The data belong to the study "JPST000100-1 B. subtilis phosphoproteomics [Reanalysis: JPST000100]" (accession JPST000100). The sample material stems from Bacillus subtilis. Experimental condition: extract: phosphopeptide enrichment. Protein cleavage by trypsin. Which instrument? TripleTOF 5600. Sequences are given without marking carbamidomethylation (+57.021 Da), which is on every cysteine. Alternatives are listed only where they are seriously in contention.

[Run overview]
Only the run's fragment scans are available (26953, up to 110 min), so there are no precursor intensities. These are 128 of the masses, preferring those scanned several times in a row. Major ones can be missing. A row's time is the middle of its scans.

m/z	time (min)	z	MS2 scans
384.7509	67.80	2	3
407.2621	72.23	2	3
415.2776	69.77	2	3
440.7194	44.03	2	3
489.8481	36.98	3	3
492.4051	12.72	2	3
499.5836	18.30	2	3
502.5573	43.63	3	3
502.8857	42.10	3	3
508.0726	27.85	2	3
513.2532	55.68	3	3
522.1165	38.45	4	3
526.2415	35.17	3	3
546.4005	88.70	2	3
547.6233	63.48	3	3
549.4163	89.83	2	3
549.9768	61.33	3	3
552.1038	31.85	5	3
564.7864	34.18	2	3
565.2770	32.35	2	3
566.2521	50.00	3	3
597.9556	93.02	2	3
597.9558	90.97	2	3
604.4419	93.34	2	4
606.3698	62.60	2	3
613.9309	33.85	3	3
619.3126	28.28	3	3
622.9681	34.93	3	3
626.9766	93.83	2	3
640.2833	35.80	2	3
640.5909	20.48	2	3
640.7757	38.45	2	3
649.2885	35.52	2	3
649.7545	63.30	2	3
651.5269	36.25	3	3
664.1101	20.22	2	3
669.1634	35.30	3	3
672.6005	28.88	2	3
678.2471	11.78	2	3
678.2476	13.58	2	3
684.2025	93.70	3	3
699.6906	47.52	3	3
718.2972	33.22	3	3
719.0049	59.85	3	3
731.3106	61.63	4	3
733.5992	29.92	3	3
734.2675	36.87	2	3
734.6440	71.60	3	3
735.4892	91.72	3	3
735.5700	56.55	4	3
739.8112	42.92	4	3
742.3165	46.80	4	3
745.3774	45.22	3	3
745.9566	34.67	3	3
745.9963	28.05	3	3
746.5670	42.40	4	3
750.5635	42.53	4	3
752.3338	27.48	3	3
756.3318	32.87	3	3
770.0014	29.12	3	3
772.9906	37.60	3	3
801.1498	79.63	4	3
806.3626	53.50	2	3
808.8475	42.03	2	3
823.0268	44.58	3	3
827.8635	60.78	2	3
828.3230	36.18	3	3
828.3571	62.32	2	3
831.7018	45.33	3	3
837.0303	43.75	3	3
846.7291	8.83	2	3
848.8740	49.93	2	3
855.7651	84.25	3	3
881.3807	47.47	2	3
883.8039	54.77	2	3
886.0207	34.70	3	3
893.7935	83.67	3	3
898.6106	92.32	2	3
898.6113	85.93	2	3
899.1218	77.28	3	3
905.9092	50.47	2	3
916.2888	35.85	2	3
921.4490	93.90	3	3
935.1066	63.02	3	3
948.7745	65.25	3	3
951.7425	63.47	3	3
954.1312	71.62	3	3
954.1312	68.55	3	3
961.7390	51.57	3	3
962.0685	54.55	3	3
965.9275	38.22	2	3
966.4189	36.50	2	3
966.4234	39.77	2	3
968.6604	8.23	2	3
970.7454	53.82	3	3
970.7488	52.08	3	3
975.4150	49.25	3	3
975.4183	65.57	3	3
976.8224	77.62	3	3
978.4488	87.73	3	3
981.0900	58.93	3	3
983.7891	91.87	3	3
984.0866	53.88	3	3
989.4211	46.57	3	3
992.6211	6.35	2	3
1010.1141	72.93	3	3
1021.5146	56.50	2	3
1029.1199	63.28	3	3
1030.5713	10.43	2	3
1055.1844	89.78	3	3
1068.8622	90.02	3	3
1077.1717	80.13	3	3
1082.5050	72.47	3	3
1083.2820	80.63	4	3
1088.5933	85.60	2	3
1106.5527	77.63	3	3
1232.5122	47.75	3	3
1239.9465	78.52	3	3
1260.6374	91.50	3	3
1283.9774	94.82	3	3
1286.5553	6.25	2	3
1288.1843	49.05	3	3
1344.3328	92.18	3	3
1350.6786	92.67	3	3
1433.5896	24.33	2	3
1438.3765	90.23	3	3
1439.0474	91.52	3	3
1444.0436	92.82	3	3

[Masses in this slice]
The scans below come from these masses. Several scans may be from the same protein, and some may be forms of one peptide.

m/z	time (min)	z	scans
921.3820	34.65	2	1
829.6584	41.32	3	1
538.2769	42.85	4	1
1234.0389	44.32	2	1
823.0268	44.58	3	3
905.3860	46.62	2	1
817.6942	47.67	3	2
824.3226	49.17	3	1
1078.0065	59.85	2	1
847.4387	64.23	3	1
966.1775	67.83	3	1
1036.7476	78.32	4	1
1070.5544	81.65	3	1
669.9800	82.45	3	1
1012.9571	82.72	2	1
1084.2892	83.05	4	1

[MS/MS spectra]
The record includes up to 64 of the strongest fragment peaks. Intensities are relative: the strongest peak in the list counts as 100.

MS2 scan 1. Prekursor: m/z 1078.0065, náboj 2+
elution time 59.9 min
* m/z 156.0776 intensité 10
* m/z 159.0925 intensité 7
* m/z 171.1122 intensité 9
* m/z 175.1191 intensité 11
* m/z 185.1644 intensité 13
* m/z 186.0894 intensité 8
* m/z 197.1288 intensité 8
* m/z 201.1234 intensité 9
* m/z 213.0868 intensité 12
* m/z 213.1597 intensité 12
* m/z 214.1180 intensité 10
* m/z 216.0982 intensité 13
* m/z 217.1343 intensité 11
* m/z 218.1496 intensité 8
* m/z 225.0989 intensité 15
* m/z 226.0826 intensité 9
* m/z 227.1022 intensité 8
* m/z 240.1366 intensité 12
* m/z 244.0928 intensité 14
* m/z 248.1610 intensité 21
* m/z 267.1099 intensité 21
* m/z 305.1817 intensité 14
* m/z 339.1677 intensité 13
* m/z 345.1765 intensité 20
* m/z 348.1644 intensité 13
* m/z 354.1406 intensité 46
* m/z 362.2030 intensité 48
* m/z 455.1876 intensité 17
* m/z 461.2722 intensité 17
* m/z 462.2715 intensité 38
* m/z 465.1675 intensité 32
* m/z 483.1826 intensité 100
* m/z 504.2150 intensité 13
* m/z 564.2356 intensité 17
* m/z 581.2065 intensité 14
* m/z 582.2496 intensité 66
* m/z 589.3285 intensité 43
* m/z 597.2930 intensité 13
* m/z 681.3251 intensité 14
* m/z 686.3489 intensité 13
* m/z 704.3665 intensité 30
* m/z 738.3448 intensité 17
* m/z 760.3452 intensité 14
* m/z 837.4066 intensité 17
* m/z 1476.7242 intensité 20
Explained peaks:
| m/z | ion |
|---|---|
| 185.1644 | int VI-CO |
| 201.1234 | y2-NH3+ |
| 213.1597 | int VI |
| 216.0982 | int EN-CO |
| 218.1496 | y2+ |
| 226.0826 | int EN-H2O |
| 244.0928 | int EN |
| 267.1099 | int HE |
| 305.1817 | y3+ |
| 354.1406 | b3+ |
| 455.1876 | a4+ |
| 465.1675 | b4-H2O+ |
| 483.1826 | b4+ |
| 564.2356 | b5-H2O+ |
| 582.2496 | b5+ |
| 597.2930 | y5+ |
| 681.3251 | b6+ |
| 738.3448 | b7+ |
| 760.3452 | y6+ |
| 837.4066 | b8+ |
Candidate sequences:
- TDHEVVGVIENMAYYESAK (99%)
From: Iron-sulfur cluster carrier protein (salA, P50863)

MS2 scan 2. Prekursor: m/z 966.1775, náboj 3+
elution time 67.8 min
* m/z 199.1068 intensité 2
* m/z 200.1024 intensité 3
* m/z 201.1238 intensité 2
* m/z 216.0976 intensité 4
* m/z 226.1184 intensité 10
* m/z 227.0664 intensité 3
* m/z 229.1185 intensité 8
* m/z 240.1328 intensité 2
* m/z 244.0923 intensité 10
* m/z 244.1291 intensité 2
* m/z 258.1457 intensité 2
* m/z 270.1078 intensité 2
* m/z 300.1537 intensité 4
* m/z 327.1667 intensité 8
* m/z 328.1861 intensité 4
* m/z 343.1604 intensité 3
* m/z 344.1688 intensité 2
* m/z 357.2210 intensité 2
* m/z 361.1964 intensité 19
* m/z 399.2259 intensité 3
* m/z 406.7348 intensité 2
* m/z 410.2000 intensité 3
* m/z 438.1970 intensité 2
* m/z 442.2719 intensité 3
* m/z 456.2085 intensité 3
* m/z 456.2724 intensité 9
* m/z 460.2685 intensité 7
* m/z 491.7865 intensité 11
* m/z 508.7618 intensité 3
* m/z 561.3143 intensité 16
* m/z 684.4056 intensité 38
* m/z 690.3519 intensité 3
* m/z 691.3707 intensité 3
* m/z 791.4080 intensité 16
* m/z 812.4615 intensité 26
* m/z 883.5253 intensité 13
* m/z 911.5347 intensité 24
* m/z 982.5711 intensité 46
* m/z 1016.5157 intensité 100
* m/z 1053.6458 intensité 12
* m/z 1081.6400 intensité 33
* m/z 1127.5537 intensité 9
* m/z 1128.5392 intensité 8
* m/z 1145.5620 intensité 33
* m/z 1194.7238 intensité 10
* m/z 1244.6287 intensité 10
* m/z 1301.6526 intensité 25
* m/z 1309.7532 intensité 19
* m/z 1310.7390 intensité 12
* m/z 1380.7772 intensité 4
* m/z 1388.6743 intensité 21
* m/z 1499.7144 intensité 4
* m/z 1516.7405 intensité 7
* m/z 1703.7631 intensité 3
Explained peaks:
| m/z | ion |
|---|---|
| 200.1024 | int AQ |
| 201.1238 | b2+ |
| 216.0976 | int QS |
| 226.1184 | int PQ |
| 229.1185 | int LD |
| 244.0923 | int DGA |
| 244.1291 | int SGV |
| 300.1537 | int LDA |
| 327.1667 | int PQT |
| 328.1861 | int VLD |
| 343.1604 | int DGAV |
| 344.1688 | y2-NH3+ |
| 357.2210 | b3+ |
| 361.1964 | y2+ |
| 399.2259 | int AVLD |
| 406.7348 | b8++ |
| 456.2085 | int EPQT |
| 456.2724 | b9++ |
| 460.2685 | y3+ |
| 491.7865 | b10++ |
| 508.7618 | y8++ |
| 561.3143 | y4+ |
| 684.4056 | b6+ |
| 690.3519 | y5+ |
| 791.4080 | y6+ |
| 812.4615 | b8+ |
| 911.5347 | b9+ |
| 982.5711 | b10+ |
| 1016.5157 | y8+ |
| 1053.6458 | a11+ |
| 1081.6400 | b11+ |
| 1127.5537 | y9-H2O+ |
| 1128.5392 | y9-NH3+ |
| 1145.5620 | y9+ |
| 1194.7238 | b12+ |
| 1244.6287 | y10+ |
| 1301.6526 | y11+ |
| 1309.7532 | b13+ |
| 1380.7772 | b14+ |
| 1388.6743 | y12+ |
| 1499.7144 | y13-NH3+ |
| 1516.7405 | y13+ |
Candidate sequences:
- SLRVLDGAVAVLDAQSGVEPQTETVWR (99%)
From: Elongation factor G (fusA, P80868)

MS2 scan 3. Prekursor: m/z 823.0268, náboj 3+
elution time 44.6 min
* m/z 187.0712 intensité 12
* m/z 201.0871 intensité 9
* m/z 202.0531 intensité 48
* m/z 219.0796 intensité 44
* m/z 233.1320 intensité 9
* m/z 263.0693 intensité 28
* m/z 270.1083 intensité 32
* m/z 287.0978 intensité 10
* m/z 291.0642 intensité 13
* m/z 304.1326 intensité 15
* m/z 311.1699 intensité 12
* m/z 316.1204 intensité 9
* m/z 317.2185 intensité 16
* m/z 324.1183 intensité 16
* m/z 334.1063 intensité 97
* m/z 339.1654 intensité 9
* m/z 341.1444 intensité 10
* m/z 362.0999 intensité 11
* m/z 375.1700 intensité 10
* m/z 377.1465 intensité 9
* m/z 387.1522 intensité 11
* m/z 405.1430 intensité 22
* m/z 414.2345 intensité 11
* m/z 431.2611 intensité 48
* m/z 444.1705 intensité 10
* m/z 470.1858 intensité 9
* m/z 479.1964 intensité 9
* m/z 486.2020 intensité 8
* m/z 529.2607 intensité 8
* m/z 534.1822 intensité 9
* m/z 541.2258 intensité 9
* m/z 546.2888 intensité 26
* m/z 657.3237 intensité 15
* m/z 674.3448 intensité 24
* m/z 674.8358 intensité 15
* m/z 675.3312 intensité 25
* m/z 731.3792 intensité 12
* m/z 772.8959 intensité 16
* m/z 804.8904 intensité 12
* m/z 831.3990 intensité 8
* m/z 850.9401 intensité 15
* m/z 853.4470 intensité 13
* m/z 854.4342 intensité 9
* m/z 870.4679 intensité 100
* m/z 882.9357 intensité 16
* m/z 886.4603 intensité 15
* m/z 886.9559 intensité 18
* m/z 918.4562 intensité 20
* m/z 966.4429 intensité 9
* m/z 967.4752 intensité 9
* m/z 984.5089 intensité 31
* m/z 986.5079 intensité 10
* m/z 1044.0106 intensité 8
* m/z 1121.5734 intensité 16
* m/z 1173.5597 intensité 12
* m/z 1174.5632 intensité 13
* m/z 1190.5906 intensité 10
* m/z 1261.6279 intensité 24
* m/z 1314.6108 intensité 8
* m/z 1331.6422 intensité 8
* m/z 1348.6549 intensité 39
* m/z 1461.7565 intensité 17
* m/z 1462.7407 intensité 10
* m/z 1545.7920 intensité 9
Explained peaks:
| m/z | ion |
|---|---|
| 187.0712 | int DA |
| 201.0871 | int AE |
| 219.0796 | b2+ |
| 263.0693 | int M[Oxidation]D |
| 270.1083 | b3-CH4SO+ |
| 287.0978 | int DNG |
| 304.1326 | int GVM[Oxidation] |
| 311.1699 | int NPV |
| 317.2185 | y3+ |
| 334.1063 | b3+ |
| 341.1444 | b4-CH4SO+ |
| 375.1700 | int AGVM[Oxidation] |
| 377.1465 | a4+ |
| 387.1522 | int DAEA |
| 405.1430 | b4+ |
| 414.2345 | y4-NH3+ |
| 431.2611 | y4+ |
| 470.1858 | b5-CH4SO+ |
| 529.2607 | y5-NH3+ |
| 534.1822 | b5+ |
| 541.2258 | b6-CH4SO+ |
| 546.2888 | y5+ |
| 657.3237 | y6-NH3+ |
| 674.3448 | y6+ |
| 674.8358 | y13-H3PO4++ |
| 675.3312 | y13-H3PO4++ iso1 |
| 731.3792 | y14-H3PO4++ |
| 804.8904 | y15-H3PO4++ |
| 853.4470 | y8-NH3+ |
| 854.4342 | y16-H3PO4++ |
| 870.4679 | y8+ |
| 882.9357 | y17-H3PO4++ |
| 918.4562 | y18-H3PO4++ |
| 967.4752 | y9-NH3+ |
| 984.5089 | y9+ |
| 1121.5734 | y10+ |
| 1190.5906 | y11-H3PO4+ |
| 1261.6279 | y12-H3PO4+ |
| 1348.6549 | y13-H3PO4+ |
Candidate sequences:
- AM[Oxidation]DAEAGVM[Oxidation]ISAS[Phospho]HNPVQDNGIK (90%)
- AM[Oxidation]DAEAGVM[Oxidation]IS[Phospho]ASHNPVQDNGIK (10%)
From: Phosphoglucosamine mutase (glmM, O34824)

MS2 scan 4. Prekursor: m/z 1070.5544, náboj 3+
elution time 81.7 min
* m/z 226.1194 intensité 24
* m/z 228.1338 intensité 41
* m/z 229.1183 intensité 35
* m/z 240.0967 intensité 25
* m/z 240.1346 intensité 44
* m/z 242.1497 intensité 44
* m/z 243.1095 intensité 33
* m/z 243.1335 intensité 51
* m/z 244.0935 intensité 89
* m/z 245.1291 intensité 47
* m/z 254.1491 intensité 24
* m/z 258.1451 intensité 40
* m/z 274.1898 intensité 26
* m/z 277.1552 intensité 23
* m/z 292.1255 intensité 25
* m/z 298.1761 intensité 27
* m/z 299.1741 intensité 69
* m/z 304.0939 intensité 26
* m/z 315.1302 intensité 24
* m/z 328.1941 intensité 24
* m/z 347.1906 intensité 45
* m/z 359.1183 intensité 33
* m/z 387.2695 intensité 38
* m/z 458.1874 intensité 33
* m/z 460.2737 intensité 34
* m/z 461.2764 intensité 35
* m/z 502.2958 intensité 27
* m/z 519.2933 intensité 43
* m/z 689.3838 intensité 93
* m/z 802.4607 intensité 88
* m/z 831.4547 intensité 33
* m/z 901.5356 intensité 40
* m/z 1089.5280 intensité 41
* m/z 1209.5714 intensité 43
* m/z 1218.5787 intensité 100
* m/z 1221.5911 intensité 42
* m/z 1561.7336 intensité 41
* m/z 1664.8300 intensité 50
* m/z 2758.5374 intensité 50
Explained peaks:
| m/z | ion |
|---|---|
| 243.1095 | b3+ |
| 258.1451 | y2-H2O+ |
| 298.1761 | int SPL |
| 347.1906 | y3+ |
| 359.1183 | int DNE |
| 458.1874 | int DNEV |
| 460.2737 | y4+ |
| 689.3838 | y6+ |
| 802.4607 | y7+ |
| 901.5356 | y8+ |
Candidate sequences:
- GQGIQLEAWSPLMQGQLLDNEVLTQIAEK (60%)
From: Glyoxal reductase (yvgN, O32210), if the peptide is right

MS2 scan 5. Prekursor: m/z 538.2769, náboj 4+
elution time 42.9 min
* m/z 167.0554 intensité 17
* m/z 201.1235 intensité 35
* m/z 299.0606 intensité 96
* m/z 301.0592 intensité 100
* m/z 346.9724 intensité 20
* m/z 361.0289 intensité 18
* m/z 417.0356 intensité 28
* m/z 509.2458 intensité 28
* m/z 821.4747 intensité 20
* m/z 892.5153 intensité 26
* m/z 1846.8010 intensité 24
Explained peaks:
| m/z | ion |
|---|---|
| 201.1235 | a2+ |
| 509.2458 | y4+ |
| 821.4747 | y7+ |
| 892.5153 | y8+ |
Candidate sequences:
- VENGNEATESVKAAIKNGYR (60%)
From: Glyoxal reductase (yvgN, O32210), if the peptide is right

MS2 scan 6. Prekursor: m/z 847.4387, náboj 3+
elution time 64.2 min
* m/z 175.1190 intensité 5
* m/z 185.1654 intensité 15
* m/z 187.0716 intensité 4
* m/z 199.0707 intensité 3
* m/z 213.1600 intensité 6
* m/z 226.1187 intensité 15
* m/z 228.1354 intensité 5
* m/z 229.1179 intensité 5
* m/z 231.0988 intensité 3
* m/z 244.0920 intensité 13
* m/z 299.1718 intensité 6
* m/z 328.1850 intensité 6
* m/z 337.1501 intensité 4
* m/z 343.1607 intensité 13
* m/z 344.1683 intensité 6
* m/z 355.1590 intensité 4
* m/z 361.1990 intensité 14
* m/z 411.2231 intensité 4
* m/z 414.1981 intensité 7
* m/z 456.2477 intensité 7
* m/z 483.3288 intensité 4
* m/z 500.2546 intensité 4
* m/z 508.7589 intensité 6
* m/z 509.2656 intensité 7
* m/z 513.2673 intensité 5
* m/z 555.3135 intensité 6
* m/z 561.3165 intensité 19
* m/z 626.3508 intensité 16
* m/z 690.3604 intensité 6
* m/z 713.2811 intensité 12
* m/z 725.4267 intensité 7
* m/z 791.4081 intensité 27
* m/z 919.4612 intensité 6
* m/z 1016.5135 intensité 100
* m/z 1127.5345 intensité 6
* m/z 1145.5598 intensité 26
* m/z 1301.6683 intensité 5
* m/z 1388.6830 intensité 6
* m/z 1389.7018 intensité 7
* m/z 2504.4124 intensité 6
Against scan 2, this peptide measures about 356.22 Da lighter. Recurring here: scan 2's y4+, y5+, y6+, y8+, y8++, y9+, y11+ and y12+. Shifted by that mass: scan 2's b6+ to 328.1850 (b3+ here), b8+ to 456.2477 (b5+ here), b9+ to 555.3135 (b6+ here), b10+ to 626.3508 (b7+ here), b11+ to 725.4267 (b8+ here).
Explained peaks:
| m/z | ion |
|---|---|
| 175.1190 | y1+ |
| 185.1654 | a2+ |
| 187.0716 | int DA |
| 213.1600 | b2+ |
| 226.1187 | int PQ |
| 228.1354 | int GAV |
| 229.1179 | int LD |
| 231.0988 | int TE |
| 244.0920 | int DGA |
| 299.1718 | int GAVA |
| 328.1850 | b3+ |
| 337.1501 | int EPQ-H2O |
| 343.1607 | int DGAV |
| 344.1683 | y2-NH3+ |
| 355.1590 | int EPQ |
| 361.1990 | y2+ |
| 456.2477 | b5+ |
| 500.2546 | y8-NH3++ |
| 508.7589 | y8++ |
| 509.2656 | y8++ iso1 |
| 555.3135 | b6+ |
| 561.3165 | y4+ |
| 626.3508 | b7+ |
| 690.3604 | y5+ |
| 725.4267 | b8+ |
| 791.4081 | y6+ |
| 919.4612 | y7+ |
| 1016.5135 | y8+ |
| 1127.5345 | y9-H2O+ |
| 1145.5598 | y9+ |
| 1301.6683 | y11+ |
| 1388.6830 | y12+ |
Candidate sequences:
- VLDGAVAVLDAQSGVEPQTETVWR (99%)
From: Elongation factor G (fusA, P80868)

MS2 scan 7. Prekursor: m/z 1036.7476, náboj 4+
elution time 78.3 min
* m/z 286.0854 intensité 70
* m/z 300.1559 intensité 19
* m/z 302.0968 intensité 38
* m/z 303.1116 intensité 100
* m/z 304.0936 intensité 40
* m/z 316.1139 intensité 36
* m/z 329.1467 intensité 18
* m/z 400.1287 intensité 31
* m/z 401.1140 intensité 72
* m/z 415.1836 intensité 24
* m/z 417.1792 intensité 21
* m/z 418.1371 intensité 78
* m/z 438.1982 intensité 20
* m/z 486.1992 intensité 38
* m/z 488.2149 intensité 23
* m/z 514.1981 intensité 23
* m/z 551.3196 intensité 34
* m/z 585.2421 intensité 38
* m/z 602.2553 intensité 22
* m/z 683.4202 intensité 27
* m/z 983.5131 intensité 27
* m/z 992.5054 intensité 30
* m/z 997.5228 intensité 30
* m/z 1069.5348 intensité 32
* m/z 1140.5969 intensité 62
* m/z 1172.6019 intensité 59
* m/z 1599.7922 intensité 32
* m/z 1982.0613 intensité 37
Explained peaks:
| m/z | ion |
|---|---|
| 286.0854 | b3-NH3+ |
| 300.1559 | int DLA |
| 302.0968 | int GDE |
| 303.1116 | b3+ |
| 304.0936 | int GMD |
| 316.1139 | int ADE |
| 400.1287 | b4-H2O+ |
| 401.1140 | b4-NH3+ |
| 415.1836 | int DLAD |
| 417.1792 | int GMDL |
| 418.1371 | b4+ |
| 514.1981 | b5-NH3+ |
| 551.3196 | y5+ |
| 585.2421 | b6-NH3+ |
| 602.2553 | b6+ |
| 1599.7922 | y28++ |
Candidate sequences:
- NGMDLADEVGDETTGDMLLAIHQNIEKHNWMLKAYLG at M+1 (30%)
- NGMDLADEVGDETTGDMLLAIHQN[Deamidated]IEKHNWMLKAYLG (15%)
- NGMDLADEVGDETTGDMLLAIHQNIEKHN[Deamidated]WMLKAYLG (10%)
From: General stress protein 20U (dps, P80879), if the peptide is right

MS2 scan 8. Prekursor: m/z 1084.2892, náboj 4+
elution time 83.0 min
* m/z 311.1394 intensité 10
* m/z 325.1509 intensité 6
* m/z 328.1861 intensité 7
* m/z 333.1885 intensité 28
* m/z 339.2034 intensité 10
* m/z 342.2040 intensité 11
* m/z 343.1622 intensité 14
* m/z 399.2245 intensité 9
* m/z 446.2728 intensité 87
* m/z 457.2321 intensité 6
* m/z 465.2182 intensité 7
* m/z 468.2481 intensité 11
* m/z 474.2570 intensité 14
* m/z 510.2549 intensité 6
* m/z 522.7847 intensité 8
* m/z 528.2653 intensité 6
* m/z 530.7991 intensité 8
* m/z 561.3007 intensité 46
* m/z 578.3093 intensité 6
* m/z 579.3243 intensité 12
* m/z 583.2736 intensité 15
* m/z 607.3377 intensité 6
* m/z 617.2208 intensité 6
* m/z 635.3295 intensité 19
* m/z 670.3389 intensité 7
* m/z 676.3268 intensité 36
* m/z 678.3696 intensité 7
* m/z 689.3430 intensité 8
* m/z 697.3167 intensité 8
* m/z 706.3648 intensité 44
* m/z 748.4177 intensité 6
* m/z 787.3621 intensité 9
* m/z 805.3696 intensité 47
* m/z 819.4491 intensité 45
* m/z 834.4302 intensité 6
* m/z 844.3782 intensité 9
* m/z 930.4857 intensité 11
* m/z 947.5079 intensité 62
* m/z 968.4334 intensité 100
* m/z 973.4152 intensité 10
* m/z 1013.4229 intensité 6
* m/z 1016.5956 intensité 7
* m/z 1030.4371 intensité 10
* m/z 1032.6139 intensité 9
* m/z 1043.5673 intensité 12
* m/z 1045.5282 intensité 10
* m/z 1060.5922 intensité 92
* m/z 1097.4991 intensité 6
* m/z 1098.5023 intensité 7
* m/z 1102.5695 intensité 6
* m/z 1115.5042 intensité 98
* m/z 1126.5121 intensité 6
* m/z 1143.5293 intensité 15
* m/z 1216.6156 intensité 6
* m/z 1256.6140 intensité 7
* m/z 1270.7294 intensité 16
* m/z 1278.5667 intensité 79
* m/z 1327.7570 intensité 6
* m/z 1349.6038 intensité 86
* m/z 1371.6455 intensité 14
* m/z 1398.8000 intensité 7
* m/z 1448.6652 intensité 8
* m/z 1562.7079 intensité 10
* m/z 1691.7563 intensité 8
Explained peaks:
| m/z | ion |
|---|---|
| 311.1394 | int YF |
| 325.1509 | int VEN-H2O |
| 328.1861 | int DLV |
| 333.1885 | y3+ |
| 339.2034 | int QLP |
| 342.2040 | int IID |
| 343.1622 | int VEN |
| 399.2245 | int GIID |
| 446.2728 | y4+ |
| 457.2321 | int DLVE |
| 468.2481 | int PIGAE |
| 474.2570 | b9++ |
| 530.7991 | b10++ |
| 561.3007 | y5+ |
| 579.3243 | b11++ |
| 583.2736 | int PIGAED |
| 635.3295 | b6+ |
| 676.3268 | y6+ |
| 678.3696 | a7+ |
| 689.3430 | b7-NH3+ |
| 706.3648 | b7+ |
| 787.3621 | y7-H2O+ |
| 805.3696 | y7+ |
| 819.4491 | b8+ |
| 930.4857 | b9-NH3+ |
| 947.5079 | b9+ |
| 968.4334 | y8+ |
| 1043.5673 | b10-NH3+ |
| 1045.5282 | b20++ |
| 1060.5922 | b10+ |
| 1097.4991 | y9-H2O+ |
| 1098.5023 | y9-H2O+ iso1 |
| 1115.5042 | y9+ |
| 1270.7294 | b12+ |
| 1278.5667 | y10+ |
| 1327.7570 | b13+ |
| 1349.6038 | y11+ |
| 1398.8000 | b14+ |
| 1448.6652 | y12+ |
| 1562.7079 | y13+ |
| 1691.7563 | y14+ |
Candidate sequences:
- LQANAHAIQLPIGAEDNFEGIIDLVENVAYFYEDDLGTR (99%)
From: Elongation factor G (fusA, P80868)

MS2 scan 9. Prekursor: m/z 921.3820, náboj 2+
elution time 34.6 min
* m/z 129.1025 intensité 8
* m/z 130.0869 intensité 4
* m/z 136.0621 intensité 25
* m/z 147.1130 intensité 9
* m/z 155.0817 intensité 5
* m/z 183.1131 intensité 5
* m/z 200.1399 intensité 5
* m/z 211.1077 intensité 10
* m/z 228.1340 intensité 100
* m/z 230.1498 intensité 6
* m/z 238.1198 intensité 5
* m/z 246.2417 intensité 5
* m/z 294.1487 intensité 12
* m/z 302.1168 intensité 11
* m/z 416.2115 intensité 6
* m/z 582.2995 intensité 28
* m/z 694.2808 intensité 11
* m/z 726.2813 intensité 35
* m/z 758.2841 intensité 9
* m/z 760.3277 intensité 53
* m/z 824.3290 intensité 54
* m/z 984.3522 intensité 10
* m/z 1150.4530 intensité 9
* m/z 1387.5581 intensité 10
Explained peaks:
| m/z | ion |
|---|---|
| 129.1025 | y1-H2O+ |
| 130.0869 | y1-NH3+ |
| 147.1130 | y1+ |
| 155.0817 | int PG |
| 200.1399 | a2+ |
| 211.1077 | b2-NH3+ |
| 228.1340 | b2+ |
| 230.1498 | y2-CH4SO+ |
| 294.1487 | y2+ |
| 302.1168 | int PGM[Oxidation] |
| 416.2115 | y4-CH4SO+ |
| 726.2813 | y13-CH4SO++ |
| 758.2841 | y13++ |
| 760.3277 | y7-CH4SO+ |
| 824.3290 | y7+ |
| 984.3522 | y8+ |
| 1150.4530 | y10-CH4SO+ |
Candidate sequences:
- LNVPGM[Oxidation]TECPSCGEM[Oxidation]K (90%)
From: Large ribosomal subunit protein bL32 (rpmF, O34687)

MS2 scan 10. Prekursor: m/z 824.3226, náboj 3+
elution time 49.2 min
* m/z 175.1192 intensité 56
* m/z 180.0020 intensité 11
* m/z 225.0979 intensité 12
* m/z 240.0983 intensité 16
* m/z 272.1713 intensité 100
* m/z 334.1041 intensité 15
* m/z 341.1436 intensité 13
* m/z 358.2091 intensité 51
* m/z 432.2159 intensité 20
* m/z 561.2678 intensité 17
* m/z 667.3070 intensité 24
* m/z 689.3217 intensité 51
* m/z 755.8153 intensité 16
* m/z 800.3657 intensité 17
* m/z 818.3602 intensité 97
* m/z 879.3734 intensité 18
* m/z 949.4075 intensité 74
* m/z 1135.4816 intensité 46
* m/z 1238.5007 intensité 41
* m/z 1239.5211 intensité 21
Explained peaks:
| m/z | ion |
|---|---|
| 175.1192 | y1+ |
| 432.2159 | y3+ |
| 561.2678 | y4+ |
| 667.3070 | b6+ |
| 689.3217 | y5+ |
| 800.3657 | y6-H2O+ |
| 818.3602 | y6+ |
| 949.4075 | y7+ |
| 1135.4816 | y8+ |
| 1238.5007 | b12-H3PO4+ |
Candidate sequences:
- IGETHEGAS[Phospho]QMDWMEQEQER (85%)
From: Elongation factor G (fusA, P80868)

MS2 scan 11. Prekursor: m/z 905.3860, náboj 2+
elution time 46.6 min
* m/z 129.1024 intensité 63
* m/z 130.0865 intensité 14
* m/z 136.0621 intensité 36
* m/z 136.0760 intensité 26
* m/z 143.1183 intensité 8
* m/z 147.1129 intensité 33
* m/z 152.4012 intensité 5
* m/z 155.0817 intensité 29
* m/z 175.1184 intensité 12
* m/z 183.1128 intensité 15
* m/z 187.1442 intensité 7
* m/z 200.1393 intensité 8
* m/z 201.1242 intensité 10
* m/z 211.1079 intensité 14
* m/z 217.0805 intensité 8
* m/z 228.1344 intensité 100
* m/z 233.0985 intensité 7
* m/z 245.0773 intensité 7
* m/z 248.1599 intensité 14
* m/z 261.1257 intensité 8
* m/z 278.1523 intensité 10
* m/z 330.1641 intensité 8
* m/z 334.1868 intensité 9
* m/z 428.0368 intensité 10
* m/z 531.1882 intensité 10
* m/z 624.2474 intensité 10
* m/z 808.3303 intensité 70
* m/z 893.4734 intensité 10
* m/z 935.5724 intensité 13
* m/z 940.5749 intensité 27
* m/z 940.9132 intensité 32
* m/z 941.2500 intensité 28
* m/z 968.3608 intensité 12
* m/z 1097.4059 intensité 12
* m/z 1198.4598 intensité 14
Explained peaks:
| m/z | ion |
|---|---|
| 129.1024 | y1-H2O+ |
| 130.0865 | y1-NH3+ |
| 147.1129 | y1+ |
| 155.0817 | int PG |
| 200.1393 | a2+ |
| 211.1079 | b2-NH3+ |
| 228.1344 | b2+ |
| 261.1257 | y2-NH3+ |
| 278.1523 | y2+ |
| 531.1882 | int PSCGE |
| 624.2474 | y5+ |
| 808.3303 | y7+ |
| 968.3608 | y8+ |
| 1097.4059 | y9+ |
| 1198.4598 | y10+ |
Candidate sequences:
- LNVPGMTECPSCGEMK (99%)
From: Large ribosomal subunit protein bL32 (rpmF, O34687)

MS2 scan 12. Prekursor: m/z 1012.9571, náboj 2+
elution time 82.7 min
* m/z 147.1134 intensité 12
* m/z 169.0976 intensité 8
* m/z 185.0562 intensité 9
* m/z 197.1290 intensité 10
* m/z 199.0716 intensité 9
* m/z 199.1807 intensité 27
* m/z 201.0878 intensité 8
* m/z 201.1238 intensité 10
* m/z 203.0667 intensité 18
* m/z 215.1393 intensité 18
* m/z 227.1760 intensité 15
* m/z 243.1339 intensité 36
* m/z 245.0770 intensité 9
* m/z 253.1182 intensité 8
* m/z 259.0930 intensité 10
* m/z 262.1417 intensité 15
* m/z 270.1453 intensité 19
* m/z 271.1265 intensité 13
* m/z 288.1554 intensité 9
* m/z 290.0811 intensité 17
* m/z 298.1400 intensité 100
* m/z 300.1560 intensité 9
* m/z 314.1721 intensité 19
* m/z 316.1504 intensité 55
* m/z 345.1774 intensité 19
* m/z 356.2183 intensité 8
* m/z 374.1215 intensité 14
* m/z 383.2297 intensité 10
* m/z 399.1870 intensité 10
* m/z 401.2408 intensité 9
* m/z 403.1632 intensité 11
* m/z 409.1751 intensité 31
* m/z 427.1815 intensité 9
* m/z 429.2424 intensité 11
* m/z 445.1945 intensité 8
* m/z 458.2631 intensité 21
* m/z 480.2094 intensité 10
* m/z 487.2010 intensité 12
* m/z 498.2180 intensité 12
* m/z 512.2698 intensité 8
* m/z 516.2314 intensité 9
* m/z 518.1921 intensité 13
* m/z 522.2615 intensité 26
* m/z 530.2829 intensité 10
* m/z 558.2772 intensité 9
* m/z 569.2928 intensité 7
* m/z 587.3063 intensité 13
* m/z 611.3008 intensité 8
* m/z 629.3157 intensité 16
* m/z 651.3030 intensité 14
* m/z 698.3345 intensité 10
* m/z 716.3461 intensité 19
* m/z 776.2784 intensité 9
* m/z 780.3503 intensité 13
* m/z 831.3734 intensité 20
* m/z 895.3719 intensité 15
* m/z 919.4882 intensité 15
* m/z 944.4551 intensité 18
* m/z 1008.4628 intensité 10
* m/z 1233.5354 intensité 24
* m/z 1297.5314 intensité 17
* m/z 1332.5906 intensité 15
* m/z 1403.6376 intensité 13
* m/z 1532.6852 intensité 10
Explained peaks:
| m/z | ion |
|---|---|
| 147.1134 | y1+ |
| 185.0562 | b2-H2O+ |
| 203.0667 | b2+ |
| 262.1417 | y2+ |
| 288.1554 | a3+ |
| 298.1400 | b3-H2O+ |
| 300.1560 | int EAV |
| 314.1721 | int IEA |
| 316.1504 | b3+ |
| 345.1774 | y3-CH4SO+ |
| 356.2183 | int LIE |
| 374.1215 | int DEE |
| 403.1632 | int CEL |
| 409.1751 | y3+ |
| 458.2631 | y4-CH4SO+ |
| 487.2010 | int ELDE |
| 518.1921 | int CELD |
| 522.2615 | y4+ |
| 530.2829 | a5+ |
| 558.2772 | b5+ |
| 587.3063 | y5-CH4SO+ |
| 611.3008 | b6-H2O+ |
| 629.3157 | b6+ |
| 651.3030 | y5+ |
| 716.3461 | y6-CH4SO+ |
| 780.3503 | y6+ |
| 831.3734 | y7-CH4SO+ |
| 895.3719 | y7+ |
| 944.4551 | y8-CH4SO+ |
| 1008.4628 | y8+ |
| 1233.5354 | y10-CH4SO+ |
| 1297.5314 | y10+ |
| 1403.6376 | y12-CH4SO+ |
| 1532.6852 | y13-CH4SO+ |
Candidate sequences:
- N[Deamidated]SLIEAVCELDEELM[Oxidation]DK (98%)
From: Elongation factor G (fusA, P80868)

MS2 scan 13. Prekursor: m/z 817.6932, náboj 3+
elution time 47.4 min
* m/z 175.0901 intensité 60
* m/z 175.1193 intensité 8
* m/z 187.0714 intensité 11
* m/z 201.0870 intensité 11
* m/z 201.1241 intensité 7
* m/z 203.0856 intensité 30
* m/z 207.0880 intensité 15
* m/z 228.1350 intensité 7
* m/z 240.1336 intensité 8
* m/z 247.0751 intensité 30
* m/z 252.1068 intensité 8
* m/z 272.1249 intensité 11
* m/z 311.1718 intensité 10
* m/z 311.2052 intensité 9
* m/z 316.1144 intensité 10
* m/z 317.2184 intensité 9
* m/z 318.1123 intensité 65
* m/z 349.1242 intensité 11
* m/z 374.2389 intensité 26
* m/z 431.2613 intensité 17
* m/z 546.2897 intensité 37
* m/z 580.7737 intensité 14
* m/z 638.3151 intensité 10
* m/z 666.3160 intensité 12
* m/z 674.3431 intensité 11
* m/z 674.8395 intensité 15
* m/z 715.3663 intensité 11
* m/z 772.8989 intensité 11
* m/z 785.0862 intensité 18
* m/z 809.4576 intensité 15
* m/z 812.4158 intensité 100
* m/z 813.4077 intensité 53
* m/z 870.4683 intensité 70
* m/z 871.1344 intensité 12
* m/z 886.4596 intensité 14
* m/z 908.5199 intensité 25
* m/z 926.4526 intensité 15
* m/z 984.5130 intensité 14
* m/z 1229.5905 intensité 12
Explained peaks:
| m/z | ion |
|---|---|
| 175.0901 | a2+ |
| 203.0856 | b2+ |
| 228.1350 | int AGV |
| 272.1249 | int AEA |
| 311.1718 | int NPV |
| 316.1144 | int DAE |
| 317.2184 | y3+ |
| 318.1123 | b3+ |
| 431.2613 | y4+ |
| 546.2897 | y5+ |
| 674.3431 | y6+ |
| 674.8395 | y13-H3PO4++ |
| 870.4683 | y8+ |
| 984.5130 | y9+ |
Candidate sequences:
- AMDAEAGVM[Oxidation]IS[Phospho]ASHNPVQDNGIK (50%)
- AMDAEAGVM[Oxidation]ISAS[Phospho]HNPVQDNGIK (40%)
From: Phosphoglucosamine mutase (glmM, O34824)

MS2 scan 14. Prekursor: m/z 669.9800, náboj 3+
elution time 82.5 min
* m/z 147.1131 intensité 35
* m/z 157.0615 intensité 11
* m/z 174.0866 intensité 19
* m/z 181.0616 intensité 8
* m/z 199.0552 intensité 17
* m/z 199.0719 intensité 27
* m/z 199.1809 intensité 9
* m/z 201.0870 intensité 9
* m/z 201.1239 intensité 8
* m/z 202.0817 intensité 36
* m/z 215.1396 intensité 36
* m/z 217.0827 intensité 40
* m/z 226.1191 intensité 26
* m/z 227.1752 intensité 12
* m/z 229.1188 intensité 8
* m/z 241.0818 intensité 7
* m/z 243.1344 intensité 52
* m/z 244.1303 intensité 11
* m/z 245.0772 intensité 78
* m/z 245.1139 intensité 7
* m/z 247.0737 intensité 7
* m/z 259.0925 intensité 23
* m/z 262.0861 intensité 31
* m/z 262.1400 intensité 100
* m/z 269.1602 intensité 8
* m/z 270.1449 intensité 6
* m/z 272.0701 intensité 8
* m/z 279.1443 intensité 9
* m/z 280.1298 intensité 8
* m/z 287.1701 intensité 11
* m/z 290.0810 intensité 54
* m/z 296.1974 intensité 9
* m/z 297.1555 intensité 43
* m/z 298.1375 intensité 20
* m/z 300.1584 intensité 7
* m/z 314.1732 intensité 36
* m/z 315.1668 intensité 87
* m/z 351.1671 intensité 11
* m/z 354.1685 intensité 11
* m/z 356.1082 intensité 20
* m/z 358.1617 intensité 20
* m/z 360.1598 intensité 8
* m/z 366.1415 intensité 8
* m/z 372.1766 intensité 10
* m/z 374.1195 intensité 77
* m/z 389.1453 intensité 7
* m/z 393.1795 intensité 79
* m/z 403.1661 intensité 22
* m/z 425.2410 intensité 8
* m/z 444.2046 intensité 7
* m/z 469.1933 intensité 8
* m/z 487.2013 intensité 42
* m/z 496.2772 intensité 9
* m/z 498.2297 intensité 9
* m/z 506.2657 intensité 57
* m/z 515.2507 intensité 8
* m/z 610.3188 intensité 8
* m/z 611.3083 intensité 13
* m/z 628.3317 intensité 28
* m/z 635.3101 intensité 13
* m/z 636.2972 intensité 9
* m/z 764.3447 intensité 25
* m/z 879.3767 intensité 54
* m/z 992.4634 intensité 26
Explained peaks:
| m/z | ion |
|---|---|
| 147.1131 | y1+ |
| 174.0866 | a2+ |
| 199.1809 | int LI-CO |
| 201.0870 | int EA |
| 201.1239 | int SL |
| 202.0817 | b2+ |
| 215.1396 | int IE-CO |
| 217.0827 | int DE-CO |
| 227.1752 | int LI |
| 229.1188 | int LD |
| 241.0818 | int EE-H2O |
| 243.1344 | int IE |
| 244.1303 | y2-H2O+ |
| 245.0772 | int DE |
| 245.1139 | y2-NH3+ |
| 247.0737 | int MD |
| 259.0925 | int EE |
| 262.0861 | int CE-CO |
| 262.1400 | y2+ |
| 272.0701 | int CE-H2O |
| 287.1701 | a3+ |
| 290.0810 | int CE |
| 297.1555 | b3-H2O+ |
| 298.1375 | b3-NH3+ |
| 300.1584 | int EAV |
| 314.1732 | int IEA |
| 315.1668 | b3+ |
| 354.1685 | int EEL-H2O |
| 356.1082 | int DEE-H2O |
| 358.1617 | int ELD |
| 360.1598 | int LMD |
| 372.1766 | int EEL |
| 374.1195 | int DEE |
| 393.1795 | y3+ |
| 403.1661 | int CEL |
| 487.2013 | int ELDE |
| 506.2657 | y4+ |
| 610.3188 | b6-H2O+ |
| 611.3083 | b6-NH3+ |
| 628.3317 | b6+ |
| 635.3101 | y5+ |
| 764.3447 | y6+ |
| 879.3767 | y7+ |
| 992.4634 | y8+ |
Candidate sequences:
- NSLIEAVCELDEELMDK (99%)
From: Elongation factor G (fusA, P80868)

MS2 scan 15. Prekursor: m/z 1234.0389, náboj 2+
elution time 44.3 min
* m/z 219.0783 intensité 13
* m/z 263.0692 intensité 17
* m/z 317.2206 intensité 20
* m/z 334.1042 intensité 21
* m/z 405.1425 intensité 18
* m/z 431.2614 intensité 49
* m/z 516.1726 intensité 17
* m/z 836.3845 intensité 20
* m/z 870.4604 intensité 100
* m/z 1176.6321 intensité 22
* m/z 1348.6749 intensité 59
Same neutral mass as scan 3, at another charge and at about the same time. The peaks in common include that scan's b2+, b3+, b4+, y3+, y4+ and y8+.
Explained peaks:
| m/z | ion |
|---|---|
| 219.0783 | b2+ |
| 263.0692 | int M[Oxidation]D |
| 317.2206 | y3+ |
| 334.1042 | b3+ |
| 405.1425 | b4+ |
| 431.2614 | y4+ |
| 516.1726 | b5-H2O+ |
| 870.4604 | y8+ |
| 1348.6749 | y13-H3PO4+ |
Candidate sequences:
- AM[Oxidation]DAEAGVM[Oxidation]ISAS[Phospho]HNPVQDNGIK (60%)
- AM[Oxidation]DAEAGVM[Oxidation]IS[Phospho]ASHNPVQDNGIK (30%)
From: Phosphoglucosamine mutase (glmM, O34824)

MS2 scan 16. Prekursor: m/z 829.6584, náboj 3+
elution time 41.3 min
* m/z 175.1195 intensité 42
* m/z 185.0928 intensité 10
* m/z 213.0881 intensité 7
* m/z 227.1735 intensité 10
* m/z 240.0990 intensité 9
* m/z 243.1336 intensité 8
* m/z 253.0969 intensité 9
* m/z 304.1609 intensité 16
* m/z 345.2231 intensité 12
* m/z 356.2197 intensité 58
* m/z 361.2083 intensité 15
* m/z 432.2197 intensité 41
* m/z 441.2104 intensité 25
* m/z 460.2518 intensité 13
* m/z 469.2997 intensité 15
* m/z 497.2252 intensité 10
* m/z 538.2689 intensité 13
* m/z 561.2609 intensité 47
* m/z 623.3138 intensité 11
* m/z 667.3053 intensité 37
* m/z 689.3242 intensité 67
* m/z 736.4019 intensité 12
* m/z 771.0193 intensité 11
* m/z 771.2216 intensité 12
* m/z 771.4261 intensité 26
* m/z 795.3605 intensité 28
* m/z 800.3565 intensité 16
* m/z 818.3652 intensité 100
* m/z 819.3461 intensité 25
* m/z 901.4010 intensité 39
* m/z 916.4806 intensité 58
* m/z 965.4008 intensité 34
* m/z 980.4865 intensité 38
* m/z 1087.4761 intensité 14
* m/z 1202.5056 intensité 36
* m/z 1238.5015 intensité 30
Relative to scan 10, the neutral mass is about 16.01 Da heavier. The peaks in common include scan 10's b6+, y1+, y3+, y4+, y5+ and y6+. Moved by the same mass: scan 10's y7+ to 965.4008.
Explained peaks:
| m/z | ion |
|---|---|
| 175.1195 | y1+ |
| 304.1609 | y2+ |
| 432.2197 | y3+ |
| 538.2689 | b5+ |
| 561.2609 | y4+ |
| 667.3053 | b6+ |
| 689.3242 | y5+ |
| 795.3605 | b8+ |
| 800.3565 | y6-H2O+ |
| 818.3652 | y6+ |
| 901.4010 | y7-CH4SO+ |
| 965.4008 | y7+ |
| 1087.4761 | y8-CH4SO+ |
| 1202.5056 | y9-CH4SO+ |
| 1238.5015 | b12-H3PO4+ |
Candidate sequences:
- IGETHEGAS[Phospho]QMDWM[Oxidation]EQEQER (98%)
From: Elongation factor G (fusA, P80868)

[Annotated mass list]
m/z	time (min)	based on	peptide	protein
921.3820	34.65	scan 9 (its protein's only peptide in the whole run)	LNVPGM[Oxidation]TECPSCGEM[Oxidation]K	rpmF (rests on one peptide)
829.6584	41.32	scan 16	IGETHEGAS[Phospho]QMDWM[Oxidation]EQEQER	fusA
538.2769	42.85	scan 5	VENGNEATESVKAAIKNGYR (uncertain)	yvgN, if the peptide is right
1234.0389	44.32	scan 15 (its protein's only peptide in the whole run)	AM[Oxidation]DAEAGVM[Oxidation]ISAS[Phospho]HNPVQDNGIK (site uncertain)	glmM (rests on one peptide)
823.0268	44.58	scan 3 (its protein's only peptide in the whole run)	AM[Oxidation]DAEAGVM[Oxidation]ISAS[Phospho]HNPVQDNGIK (site uncertain)	glmM (rests on one peptide)
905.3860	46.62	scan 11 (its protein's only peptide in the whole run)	LNVPGMTECPSCGEMK	rpmF (rests on one peptide)
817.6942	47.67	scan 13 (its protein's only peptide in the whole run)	AMDAEAGVM[Oxidation]IS[Phospho]ASHNPVQDNGIK (site uncertain)	glmM (rests on one peptide)
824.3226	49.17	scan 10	IGETHEGAS[Phospho]QMDWMEQEQER	fusA
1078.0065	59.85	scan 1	TDHEVVGVIENMAYYESAK	salA
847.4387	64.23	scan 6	VLDGAVAVLDAQSGVEPQTETVWR	fusA
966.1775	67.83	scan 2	SLRVLDGAVAVLDAQSGVEPQTETVWR	fusA
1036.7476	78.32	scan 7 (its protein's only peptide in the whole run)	NGMDLADEVGDETTGDMLLAIHQNIEKHNWMLKAYLG at M+1 (only a guess)	dps, if the peptide is right (rests on one peptide)
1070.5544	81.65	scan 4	GQGIQLEAWSPLMQGQLLDNEVLTQIAEK (uncertain)	yvgN, if the peptide is right
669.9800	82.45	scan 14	NSLIEAVCELDEELMDK	fusA
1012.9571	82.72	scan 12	N[Deamidated]SLIEAVCELDEELM[Oxidation]DK	fusA
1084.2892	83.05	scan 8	LQANAHAIQLPIGAEDNFEGIIDLVENVAYFYEDDLGTR	fusA

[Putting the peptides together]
- Scans 2, 6, 8, 10, 12, 14 and 16: 5 peptides of Elongation factor G (fusA, P80868). These scans cover residues 40-59, 95-121, 155-193 and 212-228 of its 692 residues.